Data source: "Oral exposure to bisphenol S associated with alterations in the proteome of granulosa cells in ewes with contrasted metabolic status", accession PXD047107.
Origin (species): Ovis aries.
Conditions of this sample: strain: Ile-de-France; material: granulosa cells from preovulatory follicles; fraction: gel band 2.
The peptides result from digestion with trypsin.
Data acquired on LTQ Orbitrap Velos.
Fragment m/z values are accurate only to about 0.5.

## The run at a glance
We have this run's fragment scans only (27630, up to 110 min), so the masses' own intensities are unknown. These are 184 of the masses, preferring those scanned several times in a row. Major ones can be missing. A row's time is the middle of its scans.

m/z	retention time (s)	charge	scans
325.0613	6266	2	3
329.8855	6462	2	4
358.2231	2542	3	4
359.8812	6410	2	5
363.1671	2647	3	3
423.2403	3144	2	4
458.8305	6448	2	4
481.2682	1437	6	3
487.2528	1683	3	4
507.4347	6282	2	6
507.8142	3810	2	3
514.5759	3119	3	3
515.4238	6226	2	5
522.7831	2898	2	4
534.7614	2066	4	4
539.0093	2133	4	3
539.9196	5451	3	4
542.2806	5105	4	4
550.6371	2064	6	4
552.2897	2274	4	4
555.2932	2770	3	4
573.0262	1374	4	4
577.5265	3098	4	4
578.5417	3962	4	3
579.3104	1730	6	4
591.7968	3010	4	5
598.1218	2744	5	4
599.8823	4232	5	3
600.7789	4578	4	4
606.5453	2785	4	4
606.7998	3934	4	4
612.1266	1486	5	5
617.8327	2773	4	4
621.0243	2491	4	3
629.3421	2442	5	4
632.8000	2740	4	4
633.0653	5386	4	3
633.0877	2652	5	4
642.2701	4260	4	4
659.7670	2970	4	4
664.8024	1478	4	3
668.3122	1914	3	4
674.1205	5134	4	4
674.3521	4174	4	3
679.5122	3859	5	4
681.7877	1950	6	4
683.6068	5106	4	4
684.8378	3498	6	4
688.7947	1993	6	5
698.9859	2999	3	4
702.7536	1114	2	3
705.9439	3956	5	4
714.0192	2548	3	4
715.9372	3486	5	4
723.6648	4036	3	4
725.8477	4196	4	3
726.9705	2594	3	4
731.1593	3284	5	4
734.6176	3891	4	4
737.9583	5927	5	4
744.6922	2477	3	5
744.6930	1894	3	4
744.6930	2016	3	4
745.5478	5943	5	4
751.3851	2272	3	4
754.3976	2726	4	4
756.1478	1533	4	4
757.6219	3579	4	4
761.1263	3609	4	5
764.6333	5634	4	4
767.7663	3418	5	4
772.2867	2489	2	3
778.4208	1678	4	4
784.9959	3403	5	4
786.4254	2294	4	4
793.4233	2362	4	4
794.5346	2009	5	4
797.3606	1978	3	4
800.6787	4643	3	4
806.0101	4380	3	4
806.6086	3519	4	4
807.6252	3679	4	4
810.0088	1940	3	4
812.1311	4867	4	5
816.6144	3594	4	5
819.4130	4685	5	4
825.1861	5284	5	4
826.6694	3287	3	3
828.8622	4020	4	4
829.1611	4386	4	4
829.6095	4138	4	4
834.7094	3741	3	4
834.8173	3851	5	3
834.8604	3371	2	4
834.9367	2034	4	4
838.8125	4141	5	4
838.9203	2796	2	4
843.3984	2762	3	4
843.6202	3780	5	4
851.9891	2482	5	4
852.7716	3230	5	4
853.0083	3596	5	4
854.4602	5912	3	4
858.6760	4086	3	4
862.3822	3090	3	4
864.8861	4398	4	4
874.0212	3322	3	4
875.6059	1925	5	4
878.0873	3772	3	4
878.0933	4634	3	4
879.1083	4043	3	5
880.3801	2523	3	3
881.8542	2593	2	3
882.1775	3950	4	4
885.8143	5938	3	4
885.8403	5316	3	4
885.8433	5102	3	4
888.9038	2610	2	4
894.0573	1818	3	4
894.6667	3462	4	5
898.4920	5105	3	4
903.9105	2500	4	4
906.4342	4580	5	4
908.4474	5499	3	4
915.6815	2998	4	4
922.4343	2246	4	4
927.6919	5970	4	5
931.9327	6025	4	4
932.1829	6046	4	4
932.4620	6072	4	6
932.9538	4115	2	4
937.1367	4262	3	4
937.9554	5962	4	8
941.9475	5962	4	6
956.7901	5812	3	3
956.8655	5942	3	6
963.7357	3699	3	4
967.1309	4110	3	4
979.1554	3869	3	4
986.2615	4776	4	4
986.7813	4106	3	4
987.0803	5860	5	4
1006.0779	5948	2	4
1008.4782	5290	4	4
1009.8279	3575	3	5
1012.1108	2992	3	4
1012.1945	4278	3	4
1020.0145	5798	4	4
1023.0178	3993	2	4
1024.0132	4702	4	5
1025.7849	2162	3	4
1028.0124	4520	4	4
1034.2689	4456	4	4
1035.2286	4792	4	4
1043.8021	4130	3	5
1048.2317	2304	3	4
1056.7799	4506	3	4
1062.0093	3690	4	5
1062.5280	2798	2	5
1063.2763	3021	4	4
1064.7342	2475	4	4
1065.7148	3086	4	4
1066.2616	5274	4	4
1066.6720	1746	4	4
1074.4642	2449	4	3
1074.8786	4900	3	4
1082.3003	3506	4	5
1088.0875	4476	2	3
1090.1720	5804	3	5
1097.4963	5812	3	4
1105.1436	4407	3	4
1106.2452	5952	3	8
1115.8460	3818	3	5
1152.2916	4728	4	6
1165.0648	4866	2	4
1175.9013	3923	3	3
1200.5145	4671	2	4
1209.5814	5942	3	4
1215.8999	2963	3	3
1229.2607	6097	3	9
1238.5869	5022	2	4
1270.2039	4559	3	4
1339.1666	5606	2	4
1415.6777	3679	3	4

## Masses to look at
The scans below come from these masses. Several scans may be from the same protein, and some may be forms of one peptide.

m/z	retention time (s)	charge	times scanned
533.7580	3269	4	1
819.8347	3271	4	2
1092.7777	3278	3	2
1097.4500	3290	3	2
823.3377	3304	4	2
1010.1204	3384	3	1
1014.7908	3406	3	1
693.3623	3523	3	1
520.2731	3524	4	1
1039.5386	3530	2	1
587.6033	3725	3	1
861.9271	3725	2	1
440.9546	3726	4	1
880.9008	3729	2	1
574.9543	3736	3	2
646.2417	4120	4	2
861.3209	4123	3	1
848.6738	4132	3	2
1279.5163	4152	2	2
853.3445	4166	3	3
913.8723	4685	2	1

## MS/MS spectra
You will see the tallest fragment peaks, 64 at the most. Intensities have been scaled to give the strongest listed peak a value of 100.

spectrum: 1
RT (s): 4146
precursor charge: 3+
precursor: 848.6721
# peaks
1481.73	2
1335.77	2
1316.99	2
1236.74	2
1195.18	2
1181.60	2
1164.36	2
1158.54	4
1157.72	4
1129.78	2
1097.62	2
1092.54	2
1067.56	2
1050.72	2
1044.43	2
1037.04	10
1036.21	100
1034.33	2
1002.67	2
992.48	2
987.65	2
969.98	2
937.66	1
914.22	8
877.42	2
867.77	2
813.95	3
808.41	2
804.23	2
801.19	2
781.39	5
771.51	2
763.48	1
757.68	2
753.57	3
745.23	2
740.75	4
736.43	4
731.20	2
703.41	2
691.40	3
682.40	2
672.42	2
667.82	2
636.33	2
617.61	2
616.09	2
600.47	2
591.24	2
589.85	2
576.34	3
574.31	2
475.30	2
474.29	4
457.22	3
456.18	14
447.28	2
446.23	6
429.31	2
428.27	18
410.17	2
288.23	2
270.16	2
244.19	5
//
Fragment annotation: [(576.34, "y5"), (736.43, "y6"), (740.75, "y12(2+)"), (914.22, "y15(2+)"), (1036.21, "y17(2+)"), (1157.72, "y19(2+)"), (474.29, "b4"), (270.16, "b3-H2O"), (456.18, "b4-H2O"), (446.23, "a4"), (457.22, "b4-H2O 13C"), (475.30, "b4 13C")]
Putative IDs:
#1 ETGWPFC(cam)ADEDWGEKC(cam)PSGC(cam)R | 0.99

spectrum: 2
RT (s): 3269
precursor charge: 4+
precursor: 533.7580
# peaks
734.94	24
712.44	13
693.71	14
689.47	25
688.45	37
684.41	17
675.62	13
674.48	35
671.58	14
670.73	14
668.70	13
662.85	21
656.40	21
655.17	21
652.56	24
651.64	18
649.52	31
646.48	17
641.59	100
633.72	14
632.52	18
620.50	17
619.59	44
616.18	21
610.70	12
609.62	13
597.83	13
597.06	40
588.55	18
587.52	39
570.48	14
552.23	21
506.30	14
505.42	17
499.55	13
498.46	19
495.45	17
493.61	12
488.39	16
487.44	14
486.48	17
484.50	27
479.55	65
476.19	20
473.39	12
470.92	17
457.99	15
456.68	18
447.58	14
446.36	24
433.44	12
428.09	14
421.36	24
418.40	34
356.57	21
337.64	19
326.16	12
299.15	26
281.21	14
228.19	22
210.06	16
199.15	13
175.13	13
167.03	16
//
Fragment annotation: [(587.52, "y5"), (688.45, "y6"), (597.06, "y10(2+)"), (446.36, "b4"), (674.48, "b6"), (470.92, "b8(2+)"), (649.52, "b11(2+)"), (418.40, "y7(2+) or a4"), (646.48, "y11(2+) or a6"), (588.55, "y5 13C"), (675.62, "b6 13C")]
Putative IDs:
#1 M(ox)KGLIDEVNQDFTGRINK, carrying a calcium ion in place of two protons (+37.947 Da) at an undetermined site | 0.90

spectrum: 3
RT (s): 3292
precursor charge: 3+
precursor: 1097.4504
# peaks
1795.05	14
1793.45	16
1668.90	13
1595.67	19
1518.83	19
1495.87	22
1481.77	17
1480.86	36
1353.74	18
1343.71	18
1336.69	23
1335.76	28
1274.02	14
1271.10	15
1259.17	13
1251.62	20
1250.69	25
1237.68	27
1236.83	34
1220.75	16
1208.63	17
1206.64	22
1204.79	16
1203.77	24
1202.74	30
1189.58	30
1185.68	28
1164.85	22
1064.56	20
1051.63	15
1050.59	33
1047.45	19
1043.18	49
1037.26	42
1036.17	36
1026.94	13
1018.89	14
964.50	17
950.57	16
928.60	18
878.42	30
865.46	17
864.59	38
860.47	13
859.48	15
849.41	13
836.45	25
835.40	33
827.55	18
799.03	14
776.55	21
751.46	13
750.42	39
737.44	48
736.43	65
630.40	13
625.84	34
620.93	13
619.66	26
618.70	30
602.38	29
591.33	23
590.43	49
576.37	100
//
Fragment annotation: -
Putative IDs: unidentified

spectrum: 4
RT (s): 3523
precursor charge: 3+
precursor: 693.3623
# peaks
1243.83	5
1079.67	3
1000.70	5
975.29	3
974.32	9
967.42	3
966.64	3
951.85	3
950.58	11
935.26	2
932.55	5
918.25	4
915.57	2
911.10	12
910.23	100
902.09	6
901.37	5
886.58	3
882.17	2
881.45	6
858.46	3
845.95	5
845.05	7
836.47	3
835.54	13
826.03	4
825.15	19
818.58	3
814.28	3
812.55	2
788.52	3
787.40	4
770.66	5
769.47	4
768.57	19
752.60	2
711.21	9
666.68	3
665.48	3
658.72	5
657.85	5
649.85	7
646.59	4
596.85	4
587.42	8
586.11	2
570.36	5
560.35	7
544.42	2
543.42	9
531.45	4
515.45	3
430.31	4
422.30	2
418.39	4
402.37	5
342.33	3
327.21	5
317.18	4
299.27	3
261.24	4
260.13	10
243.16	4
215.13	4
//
Fragment annotation: [(587.42, "y5"), (835.54, "y7"), (950.58, "y8"), (596.85, "y10(2+)"), (646.59, "y11(2+)"), (711.21, "y12(2+)"), (768.57, "y13(2+)"), (825.15, "y14(2+)"), (881.45, "y15(2+)"), (910.23, "y16(2+)"), (974.32, "y17(2+)"), (260.13, "b2"), (317.18, "b3"), (430.31, "b4"), (543.42, "b5"), (787.40, "b7"), (886.58, "b8"), (1000.70, "b9"), (966.64, "b17(2+)"), (932.55, "y8-H2O"), (299.27, "b3-H2O"), (402.37, "a4"), (515.45, "a5"), (544.42, "b5 13C"), (836.47, "y7 13C")]
Putative IDs:
#1 MKGLIDEVNQDFTGRINK | 0.99

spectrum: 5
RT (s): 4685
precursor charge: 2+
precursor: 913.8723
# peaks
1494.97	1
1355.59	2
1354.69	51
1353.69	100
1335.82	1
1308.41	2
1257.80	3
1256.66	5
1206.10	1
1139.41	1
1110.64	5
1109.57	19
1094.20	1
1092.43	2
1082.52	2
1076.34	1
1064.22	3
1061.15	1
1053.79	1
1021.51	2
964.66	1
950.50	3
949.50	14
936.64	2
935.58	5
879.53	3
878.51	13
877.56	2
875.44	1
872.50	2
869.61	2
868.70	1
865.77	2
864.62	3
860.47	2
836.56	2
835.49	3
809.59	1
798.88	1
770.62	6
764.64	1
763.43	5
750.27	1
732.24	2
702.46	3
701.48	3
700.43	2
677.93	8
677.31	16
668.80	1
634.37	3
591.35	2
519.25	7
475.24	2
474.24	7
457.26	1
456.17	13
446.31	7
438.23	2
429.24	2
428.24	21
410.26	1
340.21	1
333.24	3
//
Fragment annotation: [(333.24, "y3"), (519.25, "y4"), (634.37, "y5"), (763.43, "y6"), (1109.57, "y9"), (1256.66, "y10"), (1353.69, "y11"), (677.31, "y11(2+)"), (770.62, "y12(2+)"), (474.24, "b4"), (456.17, "b4-H2O"), (701.48, "b6-NH3"), (446.31, "a4"), (878.51, "y7 or b7"), (949.50, "y8 or b8"), (457.26, "b4-H2O 13C"), (475.24, "b4 13C"), (1110.64, "y9 13C"), (1257.80, "y10 13C"), (1354.69, "y11 13C")]
Putative IDs:
#1 ETGWPFC(cam)ADEDWGEK | 0.99

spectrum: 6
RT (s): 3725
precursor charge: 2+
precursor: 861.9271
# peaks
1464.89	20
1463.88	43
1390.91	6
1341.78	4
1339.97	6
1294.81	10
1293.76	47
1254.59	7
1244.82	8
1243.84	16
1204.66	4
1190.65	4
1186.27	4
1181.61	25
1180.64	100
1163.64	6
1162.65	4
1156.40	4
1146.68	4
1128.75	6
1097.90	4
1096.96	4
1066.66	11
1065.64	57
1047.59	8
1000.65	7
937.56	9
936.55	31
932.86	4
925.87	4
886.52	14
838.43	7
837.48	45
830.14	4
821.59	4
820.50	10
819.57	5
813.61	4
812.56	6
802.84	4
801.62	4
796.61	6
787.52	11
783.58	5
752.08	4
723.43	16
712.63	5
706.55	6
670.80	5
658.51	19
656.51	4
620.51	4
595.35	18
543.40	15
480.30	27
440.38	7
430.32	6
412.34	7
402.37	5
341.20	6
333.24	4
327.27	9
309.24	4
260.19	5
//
Compared with scan 4, the neutral mass is about 355.23 Da lighter. The peaks in common include scan 4's b2, b4, b5, b7, b8 and b9. Shifted by that mass, divided by the ion's charge: scan 4's y7 to 480.30 (y4 here), y8 to 595.35 (y5 here), y17(2+) to 796.61 (y14(2+) here).
Fragment annotation: [(333.24, "y3"), (480.30, "y4"), (595.35, "y5"), (723.43, "y6"), (837.48, "y7"), (936.55, "y8"), (1065.64, "y9"), (1180.64, "y10"), (1293.76, "y11"), (1463.88, "y13"), (796.61, "y14(2+)"), (260.19, "b2"), (430.32, "b4"), (543.40, "b5"), (658.51, "b6"), (787.52, "b7"), (886.52, "b8"), (1000.65, "b9"), (1128.75, "b10"), (1243.84, "b11"), (1390.91, "b12"), (819.57, "y7-H2O"), (820.50, "y7-NH3"), (1047.59, "y9-H2O"), (1162.65, "y10-H2O"), (1163.64, "y10-NH3"), (412.34, "b4-H2O"), (402.37, "a4"), (821.59, "y7-NH3 13C"), (838.43, "y7 13C"), (937.56, "y8 13C"), (1066.66, "y9 13C"), (1181.61, "y10 13C"), (1244.82, "b11 13C"), (1294.81, "y11 13C"), (1464.89, "y13 13C")]
Putative IDs:
#1 MKGLIDEVNQDFTGR | 0.99

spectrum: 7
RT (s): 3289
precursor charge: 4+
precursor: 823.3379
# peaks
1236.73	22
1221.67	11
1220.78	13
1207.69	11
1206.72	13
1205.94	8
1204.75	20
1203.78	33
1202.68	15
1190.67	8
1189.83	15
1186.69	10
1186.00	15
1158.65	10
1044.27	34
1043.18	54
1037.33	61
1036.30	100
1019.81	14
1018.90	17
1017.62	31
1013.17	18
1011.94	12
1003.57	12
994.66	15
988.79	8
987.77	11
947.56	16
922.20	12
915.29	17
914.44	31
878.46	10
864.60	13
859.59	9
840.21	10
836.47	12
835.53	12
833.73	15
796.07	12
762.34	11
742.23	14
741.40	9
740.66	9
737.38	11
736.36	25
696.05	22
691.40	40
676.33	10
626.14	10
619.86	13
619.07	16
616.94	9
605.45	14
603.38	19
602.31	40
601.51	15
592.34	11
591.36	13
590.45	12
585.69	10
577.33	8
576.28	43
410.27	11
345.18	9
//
Fragment annotation: [(576.28, "y5"), (736.36, "y6"), (864.60, "y7"), (1236.73, "y10"), (676.33, "y11(2+)"), (994.66, "y16(2+)"), (1043.18, "y17(2+)"), (605.45, "b5"), (577.33, "y5 13C"), (737.38, "y6 13C")]
Putative IDs:
#1 QQSTC(cam)KETGWPFC(pam)ADEDWGEKC(cam)PSGC(cam)R | 0.35
#2 something unlisted | 0.65

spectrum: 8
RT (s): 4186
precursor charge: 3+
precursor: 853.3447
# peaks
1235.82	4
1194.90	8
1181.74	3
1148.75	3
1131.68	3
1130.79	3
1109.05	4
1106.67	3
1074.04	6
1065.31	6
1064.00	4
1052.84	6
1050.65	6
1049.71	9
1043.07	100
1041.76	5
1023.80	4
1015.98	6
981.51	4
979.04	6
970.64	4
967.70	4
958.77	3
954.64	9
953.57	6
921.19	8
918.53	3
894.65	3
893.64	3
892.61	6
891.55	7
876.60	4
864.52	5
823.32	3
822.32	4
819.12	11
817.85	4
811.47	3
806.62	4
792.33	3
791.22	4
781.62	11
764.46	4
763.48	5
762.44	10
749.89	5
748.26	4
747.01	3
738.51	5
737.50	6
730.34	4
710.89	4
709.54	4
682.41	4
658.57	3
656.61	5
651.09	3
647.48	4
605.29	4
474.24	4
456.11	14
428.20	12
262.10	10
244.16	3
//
Fragment annotation: -
Putative IDs: unassigned

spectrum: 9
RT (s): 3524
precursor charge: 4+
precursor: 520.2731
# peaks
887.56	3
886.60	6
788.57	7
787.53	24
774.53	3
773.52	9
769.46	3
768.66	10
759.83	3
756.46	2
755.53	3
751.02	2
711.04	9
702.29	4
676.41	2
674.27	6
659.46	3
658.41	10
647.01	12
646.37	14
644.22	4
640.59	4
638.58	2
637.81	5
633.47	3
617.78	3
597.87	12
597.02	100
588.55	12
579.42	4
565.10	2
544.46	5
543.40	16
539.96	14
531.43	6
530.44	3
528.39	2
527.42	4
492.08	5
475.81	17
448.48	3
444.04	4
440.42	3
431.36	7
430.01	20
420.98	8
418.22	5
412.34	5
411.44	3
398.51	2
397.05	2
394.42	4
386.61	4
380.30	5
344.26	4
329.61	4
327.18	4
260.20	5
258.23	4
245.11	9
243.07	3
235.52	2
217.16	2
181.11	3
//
Same neutral mass as scan 4, in a different charge state and at about the same time. Shared peaks include that scan's b2, b5, b7, b8, y10(2+), y11(2+), y12(2+) and y13(2+).
Fragment annotation: [(530.44, "y4"), (475.81, "y8(2+)"), (539.96, "y9(2+)"), (597.02, "y10(2+)"), (646.37, "y11(2+)"), (711.04, "y12(2+)"), (768.66, "y13(2+)"), (260.20, "b2"), (543.40, "b5"), (658.41, "b6"), (787.53, "b7"), (886.60, "b8"), (412.34, "b4-H2O"), (544.46, "b5 13C"), (659.46, "b6 13C"), (788.57, "b7 13C"), (887.56, "b8 13C")]
Putative IDs:
#1 MKGLIDEVNQDFTGRINK | 0.99

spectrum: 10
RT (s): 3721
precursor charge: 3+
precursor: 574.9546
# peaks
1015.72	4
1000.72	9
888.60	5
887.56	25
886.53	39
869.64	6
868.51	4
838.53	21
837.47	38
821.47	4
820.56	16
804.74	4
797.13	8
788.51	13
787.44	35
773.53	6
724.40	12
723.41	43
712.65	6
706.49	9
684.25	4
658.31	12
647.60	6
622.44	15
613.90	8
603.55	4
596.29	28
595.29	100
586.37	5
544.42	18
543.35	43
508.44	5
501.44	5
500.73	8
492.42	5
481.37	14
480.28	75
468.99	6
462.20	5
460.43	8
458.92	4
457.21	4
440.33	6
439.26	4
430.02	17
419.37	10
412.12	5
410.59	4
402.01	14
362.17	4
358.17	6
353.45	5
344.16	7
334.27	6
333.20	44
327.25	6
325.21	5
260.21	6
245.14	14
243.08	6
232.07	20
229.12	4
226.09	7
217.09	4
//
Same neutral mass as scan 6, in a different charge state and at about the same time. Shared peaks include scan 6's b6, b7, b8, y3, y4, y5, y6 and y7.
Fragment annotation: [(232.07, "y2"), (333.20, "y3"), (480.28, "y4"), (595.29, "y5"), (723.41, "y6"), (362.17, "y6(2+)"), (837.47, "y7"), (419.37, "y7(2+)"), (468.99, "y8(2+)"), (260.21, "b2"), (543.35, "b5"), (658.31, "b6"), (787.44, "b7"), (886.53, "b8"), (500.73, "b9(2+)"), (622.44, "b11(2+)"), (868.51, "b8-H2O"), (481.37, "y4 13C"), (544.42, "b5 13C"), (596.29, "y5 13C"), (724.40, "y6 13C"), (788.51, "b7 13C"), (838.53, "y7 13C"), (887.56, "b8 13C")]
Putative IDs:
#1 MKGLIDEVNQDFTGR | 0.99

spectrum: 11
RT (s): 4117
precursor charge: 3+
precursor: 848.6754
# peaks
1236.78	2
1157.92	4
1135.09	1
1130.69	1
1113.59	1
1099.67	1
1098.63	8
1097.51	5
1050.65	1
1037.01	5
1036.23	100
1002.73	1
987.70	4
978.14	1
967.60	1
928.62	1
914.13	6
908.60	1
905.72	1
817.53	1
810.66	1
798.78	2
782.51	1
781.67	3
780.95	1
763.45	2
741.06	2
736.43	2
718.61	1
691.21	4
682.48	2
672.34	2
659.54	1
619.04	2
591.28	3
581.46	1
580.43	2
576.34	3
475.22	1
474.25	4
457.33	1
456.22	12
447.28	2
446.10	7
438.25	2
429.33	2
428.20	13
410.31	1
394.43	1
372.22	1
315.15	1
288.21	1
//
The same precursor as scan 1 and at about the same time. Shared peaks include scan 1's b4, y5, y15(2+), y17(2+) and y19(2+).
Fragment annotation: [(576.34, "y5"), (798.78, "y13(2+)"), (914.13, "y15(2+)"), (987.70, "y16(2+)"), (1036.23, "y17(2+)"), (691.21, "y17(3+)"), (1157.92, "y19(2+)"), (474.25, "b4"), (456.22, "b4-H2O"), (457.33, "b4-H2O 13C"), (475.22, "b4 13C")]
Putative IDs:
#1 ETGWPFC(cam)ADEDWGEKC(cam)PSGC(cam)R | 0.99

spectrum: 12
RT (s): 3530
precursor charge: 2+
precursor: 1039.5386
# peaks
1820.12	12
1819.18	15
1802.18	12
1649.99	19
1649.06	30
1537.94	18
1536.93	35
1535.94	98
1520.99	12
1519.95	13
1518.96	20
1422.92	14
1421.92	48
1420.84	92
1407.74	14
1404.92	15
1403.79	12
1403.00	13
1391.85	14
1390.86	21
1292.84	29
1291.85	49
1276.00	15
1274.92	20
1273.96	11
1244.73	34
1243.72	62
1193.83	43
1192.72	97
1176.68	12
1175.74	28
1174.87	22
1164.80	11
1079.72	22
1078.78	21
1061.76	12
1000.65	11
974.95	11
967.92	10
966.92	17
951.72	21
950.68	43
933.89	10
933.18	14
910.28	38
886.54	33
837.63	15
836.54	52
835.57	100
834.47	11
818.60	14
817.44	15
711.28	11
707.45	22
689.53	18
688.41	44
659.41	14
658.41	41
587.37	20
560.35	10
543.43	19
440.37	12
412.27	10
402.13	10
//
Same neutral mass as scan 9, at another charge and at about the same time. Recurring here: scan 9's b5, b6, b8 and y12(2+).
Fragment annotation: [(587.37, "y5"), (688.41, "y6"), (835.57, "y7"), (950.68, "y8"), (1078.78, "y9"), (1192.72, "y10"), (1291.85, "y11"), (1420.84, "y12"), (711.28, "y12(2+)"), (1535.94, "y13"), (1649.06, "y14"), (1819.18, "y16"), (910.28, "y16(2+)"), (543.43, "b5"), (658.41, "b6"), (886.54, "b8"), (1000.65, "b9"), (1243.72, "b11"), (1390.86, "b12"), (1175.74, "y10-NH3"), (412.27, "b4-H2O"), (659.41, "b6 13C"), (689.53, "y6 13C"), (836.54, "y7 13C"), (951.72, "y8 13C"), (1176.68, "y10-NH3 13C"), (1193.83, "y10 13C"), (1244.73, "b11 13C"), (1292.84, "y11 13C"), (1391.85, "b12 13C"), (1421.92, "y12 13C"), (1536.93, "y13 13C"), (1649.99, "y14 13C"), (1820.12, "y16 13C")]
Putative IDs:
#1 MKGLIDEVNQDFTGRINK | 0.99

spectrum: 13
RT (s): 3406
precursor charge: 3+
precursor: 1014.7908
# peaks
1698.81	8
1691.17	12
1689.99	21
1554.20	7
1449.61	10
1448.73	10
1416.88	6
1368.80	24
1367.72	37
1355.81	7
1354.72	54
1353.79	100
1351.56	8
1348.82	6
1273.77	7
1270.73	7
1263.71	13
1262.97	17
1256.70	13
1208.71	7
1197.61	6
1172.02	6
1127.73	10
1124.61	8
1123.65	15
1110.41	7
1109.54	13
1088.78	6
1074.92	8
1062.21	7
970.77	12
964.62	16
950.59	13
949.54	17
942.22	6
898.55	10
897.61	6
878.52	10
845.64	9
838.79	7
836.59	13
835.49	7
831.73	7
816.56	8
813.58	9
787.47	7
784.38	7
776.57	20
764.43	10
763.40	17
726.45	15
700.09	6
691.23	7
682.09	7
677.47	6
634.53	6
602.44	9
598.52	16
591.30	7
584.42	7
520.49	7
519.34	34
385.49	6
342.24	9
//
Fragment annotation: [(519.34, "y4"), (634.53, "y5"), (763.40, "y6"), (878.52, "y7"), (949.54, "y8"), (1109.54, "y9"), (1256.70, "y10"), (1353.79, "y11"), (677.47, "y11(2+)"), (1351.56, "y22(2+)"), (342.24, "b3"), (598.52, "b5"), (726.45, "b6"), (813.58, "b7"), (1689.99, "b14"), (845.64, "b14(2+)"), (1262.97, "b21(2+)"), (1448.73, "b24(2+)"), (897.61, "b8-NH3"), (520.49, "y4 13C"), (764.43, "y6 13C"), (950.59, "y8 13C"), (1110.41, "y9 13C"), (1354.72, "y11 13C"), (1691.17, "b14 13C")]
Putative IDs:
#1 LVEKQQSTC(cam)KE(me)TGWPFC(cam)ADEDWGEK | 0.50
#2 LVEKQQSTC(cam)K(me)ETGWPFC(cam)ADEDWGEK | 0.35
#3 something unlisted | 0.15

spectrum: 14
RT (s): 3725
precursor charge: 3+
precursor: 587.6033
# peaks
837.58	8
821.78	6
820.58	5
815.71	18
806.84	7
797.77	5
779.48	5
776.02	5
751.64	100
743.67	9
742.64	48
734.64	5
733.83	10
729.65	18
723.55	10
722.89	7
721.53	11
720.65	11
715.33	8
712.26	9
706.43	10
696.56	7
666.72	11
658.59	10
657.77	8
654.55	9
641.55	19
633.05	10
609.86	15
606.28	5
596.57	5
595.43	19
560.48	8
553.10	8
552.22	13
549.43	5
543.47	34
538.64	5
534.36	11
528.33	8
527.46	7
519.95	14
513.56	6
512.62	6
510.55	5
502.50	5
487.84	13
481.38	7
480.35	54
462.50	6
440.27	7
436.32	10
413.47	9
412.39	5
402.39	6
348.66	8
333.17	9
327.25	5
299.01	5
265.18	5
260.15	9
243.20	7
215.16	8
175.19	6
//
Relative to scan 10, this peptide measures about 37.95 Da heavier. Shared peaks include scan 10's b2, b5, b6, y3, y4, y5, y6 and y7. Shifted by that mass, divided by the ion's charge: that scan's b9(2+) to 519.95, b11(2+) to 641.55.
Fragment annotation: [(175.19, "y1"), (333.17, "y3"), (480.35, "y4"), (595.43, "y5"), (723.55, "y6"), (837.58, "y7"), (552.22, "y9(2+)"), (609.86, "y10(2+)"), (666.72, "y11(2+)"), (751.64, "y13(2+)"), (815.71, "y14(2+)"), (260.15, "b2"), (543.47, "b5"), (658.59, "b6"), (413.47, "b7(2+)"), (519.95, "b9(2+)"), (641.55, "b11(2+)"), (742.64, "y13-H2O(2+)"), (243.20, "b2-NH3"), (412.39, "b4-H2O"), (481.38, "y4 13C"), (596.57, "y5 13C")]
Putative IDs:
#1 MKGLIDEVNQDFTGR, carrying a calcium ion in place of two protons (+37.947 Da) at an undetermined site | 0.90

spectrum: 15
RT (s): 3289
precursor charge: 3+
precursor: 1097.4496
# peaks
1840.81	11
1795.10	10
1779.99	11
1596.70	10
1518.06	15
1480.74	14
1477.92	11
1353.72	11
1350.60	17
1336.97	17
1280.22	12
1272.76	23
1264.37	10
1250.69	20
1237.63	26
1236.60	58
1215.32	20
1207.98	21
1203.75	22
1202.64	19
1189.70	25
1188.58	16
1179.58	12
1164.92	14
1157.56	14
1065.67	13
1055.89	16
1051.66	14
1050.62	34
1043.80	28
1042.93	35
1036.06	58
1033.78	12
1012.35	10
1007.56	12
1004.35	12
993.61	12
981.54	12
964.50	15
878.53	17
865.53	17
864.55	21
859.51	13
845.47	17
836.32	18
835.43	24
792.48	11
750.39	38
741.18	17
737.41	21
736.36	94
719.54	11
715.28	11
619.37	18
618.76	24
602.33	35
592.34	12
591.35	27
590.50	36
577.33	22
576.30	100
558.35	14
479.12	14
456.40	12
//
Relative to scan 11, this peptide measures about 746.32 Da heavier. The peaks in common include scan 11's y5, y17(2+) and y19(2+).
Fragment annotation: [(479.12, "y4"), (576.30, "y5"), (736.36, "y6"), (864.55, "y7"), (993.61, "y8"), (1050.62, "y9"), (1236.60, "y10"), (1480.74, "y12"), (1036.06, "y17(2+)"), (1157.56, "y19(2+)"), (1207.98, "y20(2+)"), (1272.76, "y21(2+)"), (1336.97, "y22(2+)"), (1518.06, "y25(2+)"), (1012.35, "y25(3+)"), (619.37, "b5"), (558.35, "y5-H2O"), (602.33, "b5-NH3"), (859.51, "b7-NH3"), (1202.64, "b10-H2O"), (577.33, "y5 13C"), (737.41, "y6 13C"), (1051.66, "y9 13C"), (1237.63, "y10 13C")]
Putative IDs:
#1 QQSTC(pam)KETGWPFC(cam)ADEDWGEKC(cam)PSGC(cam)R | 0.70
#2 something unlisted | 0.30

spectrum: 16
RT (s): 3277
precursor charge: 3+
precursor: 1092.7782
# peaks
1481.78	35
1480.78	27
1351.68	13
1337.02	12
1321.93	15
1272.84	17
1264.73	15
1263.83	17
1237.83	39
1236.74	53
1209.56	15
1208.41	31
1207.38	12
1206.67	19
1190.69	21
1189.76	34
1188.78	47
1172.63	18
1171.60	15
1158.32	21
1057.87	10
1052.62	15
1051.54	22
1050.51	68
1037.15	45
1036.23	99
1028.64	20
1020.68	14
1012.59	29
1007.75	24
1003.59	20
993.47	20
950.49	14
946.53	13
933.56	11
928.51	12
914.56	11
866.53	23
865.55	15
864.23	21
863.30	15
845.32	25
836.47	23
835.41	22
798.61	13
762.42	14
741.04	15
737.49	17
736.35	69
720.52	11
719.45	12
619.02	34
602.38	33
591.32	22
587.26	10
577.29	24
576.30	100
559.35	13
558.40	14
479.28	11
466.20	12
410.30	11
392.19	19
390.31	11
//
Against scan 11, the neutral mass is about 732.31 Da heavier. Shared peaks include scan 11's y5, y13(2+) and y17(2+). Shifted by that mass: that scan's b4 to 1206.67 (b10 here).
Fragment annotation: [(392.19, "y3"), (479.28, "y4"), (576.30, "y5"), (736.35, "y6"), (864.23, "y7"), (993.47, "y8"), (1050.51, "y9"), (1236.74, "y10"), (619.02, "y10(2+)"), (1351.68, "y11"), (1480.78, "y12"), (741.04, "y12(2+)"), (798.61, "y13(2+)"), (1036.23, "y17(2+)"), (1208.41, "y20(2+)"), (1272.84, "y21(2+)"), (1337.02, "y22(2+)"), (1007.75, "y25(3+)"), (1206.67, "b10"), (1207.38, "b20(2+)"), (558.40, "y5-H2O"), (587.26, "b5-H2O"), (845.32, "b7-NH3"), (946.53, "b8-NH3"), (1020.68, "b9 or b17(2+)"), (577.29, "y5 13C"), (737.49, "y6 13C"), (1051.54, "y9 13C"), (1237.83, "y10 13C")]
Putative IDs:
#1 QQSTC(cam)KETGWPFC(cam)ADEDWGEKC(cam)PSGC(cam)R | 0.99

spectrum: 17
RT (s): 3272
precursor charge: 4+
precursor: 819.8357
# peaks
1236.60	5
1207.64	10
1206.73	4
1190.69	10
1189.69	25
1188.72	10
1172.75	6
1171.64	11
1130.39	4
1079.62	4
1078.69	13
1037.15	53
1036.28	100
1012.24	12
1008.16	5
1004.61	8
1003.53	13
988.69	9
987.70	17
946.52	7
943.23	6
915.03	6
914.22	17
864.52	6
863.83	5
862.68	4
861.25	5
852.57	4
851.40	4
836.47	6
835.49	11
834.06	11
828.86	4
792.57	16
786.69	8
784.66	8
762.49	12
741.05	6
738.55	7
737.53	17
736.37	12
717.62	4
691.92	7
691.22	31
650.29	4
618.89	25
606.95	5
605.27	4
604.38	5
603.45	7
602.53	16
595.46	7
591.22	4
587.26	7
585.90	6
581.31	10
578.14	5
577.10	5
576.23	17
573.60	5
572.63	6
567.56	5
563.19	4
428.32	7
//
The same neutral mass as scan 16, at another charge and at about the same time. Recurring here: that scan's y5, y6, y7, y10, y10(2+) and y17(2+).
Fragment annotation: [(576.23, "y5"), (736.37, "y6"), (864.52, "y7"), (1236.60, "y10"), (618.89, "y10(2+)"), (834.06, "y14(2+)"), (914.22, "y15(2+)"), (987.70, "y16(2+)"), (1036.28, "y17(2+)"), (691.22, "y17(3+)"), (587.26, "b5-H2O"), (1003.53, "b9-NH3"), (577.10, "y5 13C"), (1004.61, "b9-NH3 13C")]
Putative IDs:
#1 QQSTC(cam)KETGWPFC(cam)ADEDWGEKC(cam)PSGC(cam)R | 0.90

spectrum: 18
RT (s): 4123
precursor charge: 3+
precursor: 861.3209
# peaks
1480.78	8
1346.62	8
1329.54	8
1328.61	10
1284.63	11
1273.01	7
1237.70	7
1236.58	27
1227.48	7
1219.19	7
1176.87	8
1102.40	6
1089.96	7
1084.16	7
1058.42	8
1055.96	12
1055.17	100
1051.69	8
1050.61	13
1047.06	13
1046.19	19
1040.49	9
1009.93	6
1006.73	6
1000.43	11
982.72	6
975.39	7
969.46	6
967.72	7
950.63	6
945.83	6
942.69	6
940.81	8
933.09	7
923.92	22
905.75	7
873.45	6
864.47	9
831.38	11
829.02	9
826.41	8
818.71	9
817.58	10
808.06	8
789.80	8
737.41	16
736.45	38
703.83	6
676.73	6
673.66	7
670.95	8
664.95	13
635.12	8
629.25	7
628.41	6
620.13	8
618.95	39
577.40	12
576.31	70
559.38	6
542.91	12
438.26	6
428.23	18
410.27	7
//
Against scan 11, the neutral mass is about 37.94 Da heavier. The peaks in common include scan 11's y5. Shifted by that mass, divided by the ion's charge: scan 11's y13(2+) to 817.58, y15(2+) to 933.09, y16(2+) to 1006.73, y17(2+) to 1055.17, y19(2+) to 1176.87.
Fragment annotation: [(576.31, "y5"), (736.45, "y6"), (864.47, "y7"), (1050.61, "y9"), (1236.58, "y10"), (618.95, "y10(2+)"), (1480.78, "y12"), (817.58, "y13(2+)"), (933.09, "y15(2+)"), (1006.73, "y16(2+)"), (1055.17, "y17(2+)"), (1176.87, "y19(2+)"), (1102.40, "b9"), (1346.62, "b11"), (559.38, "y5-NH3"), (1046.19, "y17-H2O(2+)"), (664.95, "b11-H2O(2+)"), (923.92, "b15(2+) or y15-H2O(2+)"), (577.40, "y5 13C"), (737.41, "y6 13C"), (1051.69, "y9 13C"), (1237.70, "y10 13C")]
Putative IDs:
#1 ETGWPFC(cam)ADEDWGEKC(cam)PSGC(cam)R plus a calcium ion in place of two protons (+37.947 Da), site not determined | 0.90

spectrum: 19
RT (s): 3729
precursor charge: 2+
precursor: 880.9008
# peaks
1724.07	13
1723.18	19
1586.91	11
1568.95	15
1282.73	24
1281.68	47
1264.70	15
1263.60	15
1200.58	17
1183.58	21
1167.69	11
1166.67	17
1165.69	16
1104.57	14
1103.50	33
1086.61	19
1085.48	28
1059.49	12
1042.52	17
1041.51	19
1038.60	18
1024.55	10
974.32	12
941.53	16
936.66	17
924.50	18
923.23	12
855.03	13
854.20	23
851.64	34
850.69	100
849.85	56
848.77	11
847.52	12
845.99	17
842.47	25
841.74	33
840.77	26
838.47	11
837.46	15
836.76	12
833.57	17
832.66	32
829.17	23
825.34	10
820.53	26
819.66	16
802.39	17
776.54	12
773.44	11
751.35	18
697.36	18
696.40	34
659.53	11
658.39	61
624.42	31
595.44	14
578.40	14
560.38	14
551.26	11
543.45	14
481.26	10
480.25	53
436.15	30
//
The same neutral mass as scan 14, at another charge and at about the same time. Shared peaks include that scan's b5, b6, y4, y5, y7 and y13(2+).
Fragment annotation: [(480.25, "y4"), (595.44, "y5"), (837.46, "y7"), (936.66, "y8"), (1103.50, "y9"), (751.35, "y13(2+)"), (543.45, "b5"), (658.39, "b6"), (825.34, "b7"), (924.50, "b8"), (1038.60, "b9"), (1166.67, "b10"), (1281.68, "b11"), (1586.91, "b14"), (578.40, "y5-NH3"), (1085.48, "y9-H2O"), (1200.58, "y10-H2O"), (1263.60, "b11-H2O"), (481.26, "y4 13C"), (659.53, "b6 13C"), (838.47, "y7 13C"), (1086.61, "y9-H2O 13C"), (1104.57, "y9 13C"), (1167.69, "b10 13C"), (1264.70, "b11-H2O 13C"), (1282.73, "b11 13C")]
Putative IDs:
#1 MKGLIDEVNQDFTGR with a calcium ion in place of two protons (+37.947 Da) (unlocalised) | 0.90

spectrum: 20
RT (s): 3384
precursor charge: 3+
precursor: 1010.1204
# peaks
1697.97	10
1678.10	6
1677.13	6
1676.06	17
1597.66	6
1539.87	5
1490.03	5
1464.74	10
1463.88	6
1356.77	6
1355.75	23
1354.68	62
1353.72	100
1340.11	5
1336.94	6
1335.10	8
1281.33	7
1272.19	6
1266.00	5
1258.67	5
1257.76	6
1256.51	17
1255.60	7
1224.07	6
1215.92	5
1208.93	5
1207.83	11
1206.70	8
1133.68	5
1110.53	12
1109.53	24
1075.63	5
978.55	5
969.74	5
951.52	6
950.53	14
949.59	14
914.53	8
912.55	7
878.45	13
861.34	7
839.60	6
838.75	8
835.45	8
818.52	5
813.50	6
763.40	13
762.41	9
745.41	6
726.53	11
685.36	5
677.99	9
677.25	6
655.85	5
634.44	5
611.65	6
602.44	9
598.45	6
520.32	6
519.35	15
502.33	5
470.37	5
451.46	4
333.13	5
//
Against scan 5, the neutral mass is about 1201.61 Da heavier. Shared peaks include scan 5's y3, y4, y5, y6, y9, y10 and y11. Moved by the same mass: that scan's b4 to 1676.06 (b14 here).
Fragment annotation: [(333.13, "y3"), (519.35, "y4"), (634.44, "y5"), (763.40, "y6"), (878.45, "y7"), (949.59, "y8"), (1109.53, "y9"), (1256.51, "y10"), (1353.72, "y11"), (1539.87, "y12"), (1697.97, "y14"), (470.37, "b4"), (598.45, "b5"), (726.53, "b6"), (813.50, "b7"), (914.53, "b8"), (1490.03, "b13"), (1676.06, "b14"), (838.75, "b14(2+)"), (1133.68, "b19(2+)"), (1255.60, "b21(2+)"), (502.33, "y4-NH3"), (861.34, "y7-NH3"), (520.32, "y4 13C"), (1110.53, "y9 13C"), (1354.68, "y11 13C"), (1677.13, "b14 13C")]
Putative IDs:
#1 LVEKQQSTC(cam)KETGWPFC(cam)ADEDWGEK | 0.99

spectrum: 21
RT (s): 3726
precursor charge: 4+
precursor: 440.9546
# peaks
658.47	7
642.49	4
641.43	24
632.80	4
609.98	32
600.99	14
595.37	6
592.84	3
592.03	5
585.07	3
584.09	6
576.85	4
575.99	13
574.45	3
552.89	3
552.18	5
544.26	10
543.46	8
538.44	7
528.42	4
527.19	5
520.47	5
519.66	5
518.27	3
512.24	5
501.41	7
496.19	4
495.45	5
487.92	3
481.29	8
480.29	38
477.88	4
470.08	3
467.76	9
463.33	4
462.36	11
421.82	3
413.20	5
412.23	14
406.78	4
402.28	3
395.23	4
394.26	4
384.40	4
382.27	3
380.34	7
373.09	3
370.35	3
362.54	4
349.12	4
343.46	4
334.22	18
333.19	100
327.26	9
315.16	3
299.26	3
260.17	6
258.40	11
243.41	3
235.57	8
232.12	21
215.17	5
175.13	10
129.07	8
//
Fragment annotation: -
Putative IDs: no confident match

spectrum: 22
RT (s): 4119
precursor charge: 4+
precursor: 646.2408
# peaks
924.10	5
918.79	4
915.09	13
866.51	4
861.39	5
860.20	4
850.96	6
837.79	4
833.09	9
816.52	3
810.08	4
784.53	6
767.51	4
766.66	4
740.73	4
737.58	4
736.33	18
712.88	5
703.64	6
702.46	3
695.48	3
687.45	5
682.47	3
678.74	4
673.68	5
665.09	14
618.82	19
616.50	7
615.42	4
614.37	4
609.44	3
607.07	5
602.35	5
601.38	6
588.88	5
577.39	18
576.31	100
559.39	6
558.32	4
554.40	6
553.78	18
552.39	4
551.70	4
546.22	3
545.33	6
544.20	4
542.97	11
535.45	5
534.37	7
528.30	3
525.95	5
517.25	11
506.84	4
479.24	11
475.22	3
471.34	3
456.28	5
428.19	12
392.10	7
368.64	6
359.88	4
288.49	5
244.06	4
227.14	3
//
Same neutral mass as scan 18, at another charge and at about the same time. Recurring here: that scan's y5, y6 and y10(2+).
Fragment annotation: [(392.10, "y3"), (479.24, "y4"), (576.31, "y5"), (736.33, "y6"), (618.82, "y10(2+)"), (558.32, "y5-H2O"), (665.09, "b11-H2O(2+)"), (915.09, "b15-H2O(2+)"), (577.39, "y5 13C")]
Putative IDs:
#1 ETGWPFC(cam)ADEDWGEKC(cam)PSGC(cam)R, carrying a calcium ion in place of two protons (+37.947 Da) at an undetermined site | 0.90

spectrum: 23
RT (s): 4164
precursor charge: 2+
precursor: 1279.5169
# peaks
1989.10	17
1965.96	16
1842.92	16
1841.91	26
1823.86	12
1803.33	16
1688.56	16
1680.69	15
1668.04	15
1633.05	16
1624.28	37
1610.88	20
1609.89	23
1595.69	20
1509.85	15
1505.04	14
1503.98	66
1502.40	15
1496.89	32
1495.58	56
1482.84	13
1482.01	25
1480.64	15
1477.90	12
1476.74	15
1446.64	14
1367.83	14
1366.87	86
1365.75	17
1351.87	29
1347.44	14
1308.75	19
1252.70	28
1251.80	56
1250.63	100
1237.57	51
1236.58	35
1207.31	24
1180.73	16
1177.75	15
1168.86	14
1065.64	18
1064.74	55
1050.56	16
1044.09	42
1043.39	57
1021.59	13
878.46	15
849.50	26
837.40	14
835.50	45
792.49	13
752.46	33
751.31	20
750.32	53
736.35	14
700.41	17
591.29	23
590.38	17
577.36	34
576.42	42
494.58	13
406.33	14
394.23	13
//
Fragment annotation: [(576.42, "y5"), (736.35, "y6"), (1250.63, "y10"), (1365.75, "y11"), (1609.89, "y13"), (1043.39, "y17(2+)"), (1308.75, "b11"), (1823.86, "y15-NH3"), (700.41, "b6-H2O"), (1965.96, "b16-NH3"), (878.46, "y7 or b7"), (1064.74, "y9 or b9"), (1476.74, "b12-H2O or y12-H2O"), (1680.69, "b14 or y14"), (1251.80, "y10 13C"), (1610.88, "y13 13C")]
Putative IDs:
#1 ETGWPFC(cam)ADEDWGEK(me)C(cam)PSGC(cam)R | 0.45
#2 ETGWPFC(cam)ADEDWGE(me)KC(cam)PSGC(cam)R | 0.10
#3 ETGWPFC(cam)AD(me)EDWGEKC(cam)PSGC(cam)R | 0.10
#4 ETGWPFC(cam)ADE(me)DWGEKC(cam)PSGC(cam)R | 0.10
#5 something unlisted | 0.25

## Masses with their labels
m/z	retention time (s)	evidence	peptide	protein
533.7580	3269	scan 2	M(ox)KGLIDEVNQDFTGRINK with a calcium ion in place of two protons (+37.947 Da); the site is not settled	FGA
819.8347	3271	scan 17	QQSTC(cam)KETGWPFC(cam)ADEDWGEKC(cam)PSGC(cam)R	FGA
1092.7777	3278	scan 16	QQSTC(cam)KETGWPFC(cam)ADEDWGEKC(cam)PSGC(cam)R	FGA
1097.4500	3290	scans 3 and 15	QQSTC(pam)KETGWPFC(cam)ADEDWGEKC(cam)PSGC(cam)R (uncertain)	FGA, if the peptide is right
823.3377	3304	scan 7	QQSTC(cam)KETGWPFC(pam)ADEDWGEKC(cam)PSGC(cam)R (only a guess)	FGA, if the peptide is right
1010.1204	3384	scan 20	LVEKQQSTC(cam)KETGWPFC(cam)ADEDWGEK	FGA
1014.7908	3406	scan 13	LVEKQQSTC(cam)KE(me)TGWPFC(cam)ADEDWGEK (site uncertain)	FGA
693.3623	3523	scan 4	MKGLIDEVNQDFTGRINK	FGA
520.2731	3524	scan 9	MKGLIDEVNQDFTGRINK	FGA
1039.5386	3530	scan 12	MKGLIDEVNQDFTGRINK	FGA
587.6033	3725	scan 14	MKGLIDEVNQDFTGR + a calcium ion in place of two protons (+37.947 Da) (site open)	FGA
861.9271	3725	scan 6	MKGLIDEVNQDFTGR	FGA
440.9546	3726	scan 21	unlabelled	-
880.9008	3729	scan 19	MKGLIDEVNQDFTGR, carrying a calcium ion in place of two protons (+37.947 Da) at an undetermined site	FGA
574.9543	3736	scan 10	MKGLIDEVNQDFTGR	FGA
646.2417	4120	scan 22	ETGWPFC(cam)ADEDWGEKC(cam)PSGC(cam)R with a calcium ion in place of two protons (+37.947 Da) (unlocalised)	FGA
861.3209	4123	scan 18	ETGWPFC(cam)ADEDWGEKC(cam)PSGC(cam)R and a calcium ion in place of two protons (+37.947 Da), position not fixed by the fragments	FGA
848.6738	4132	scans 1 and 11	ETGWPFC(cam)ADEDWGEKC(cam)PSGC(cam)R	FGA
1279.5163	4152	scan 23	ETGWPFC(cam)ADEDWGEK(me)C(cam)PSGC(cam)R (only a guess)	FGA, if the peptide is right
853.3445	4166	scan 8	unlabelled	-
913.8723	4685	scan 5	ETGWPFC(cam)ADEDWGEK	FGA

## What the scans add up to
- Scans 1, 2, 4, 5, 6, 9, 10, 11, 12, 13, 14, 16, 17, 18, 19, 20 and 22: 6 peptides of Fibrinogen alpha chain (FGA, A0AC11E6W8). These scans cover residues 68-116 of its 864 residues. Scans 7, 15 and 23 may belong here too.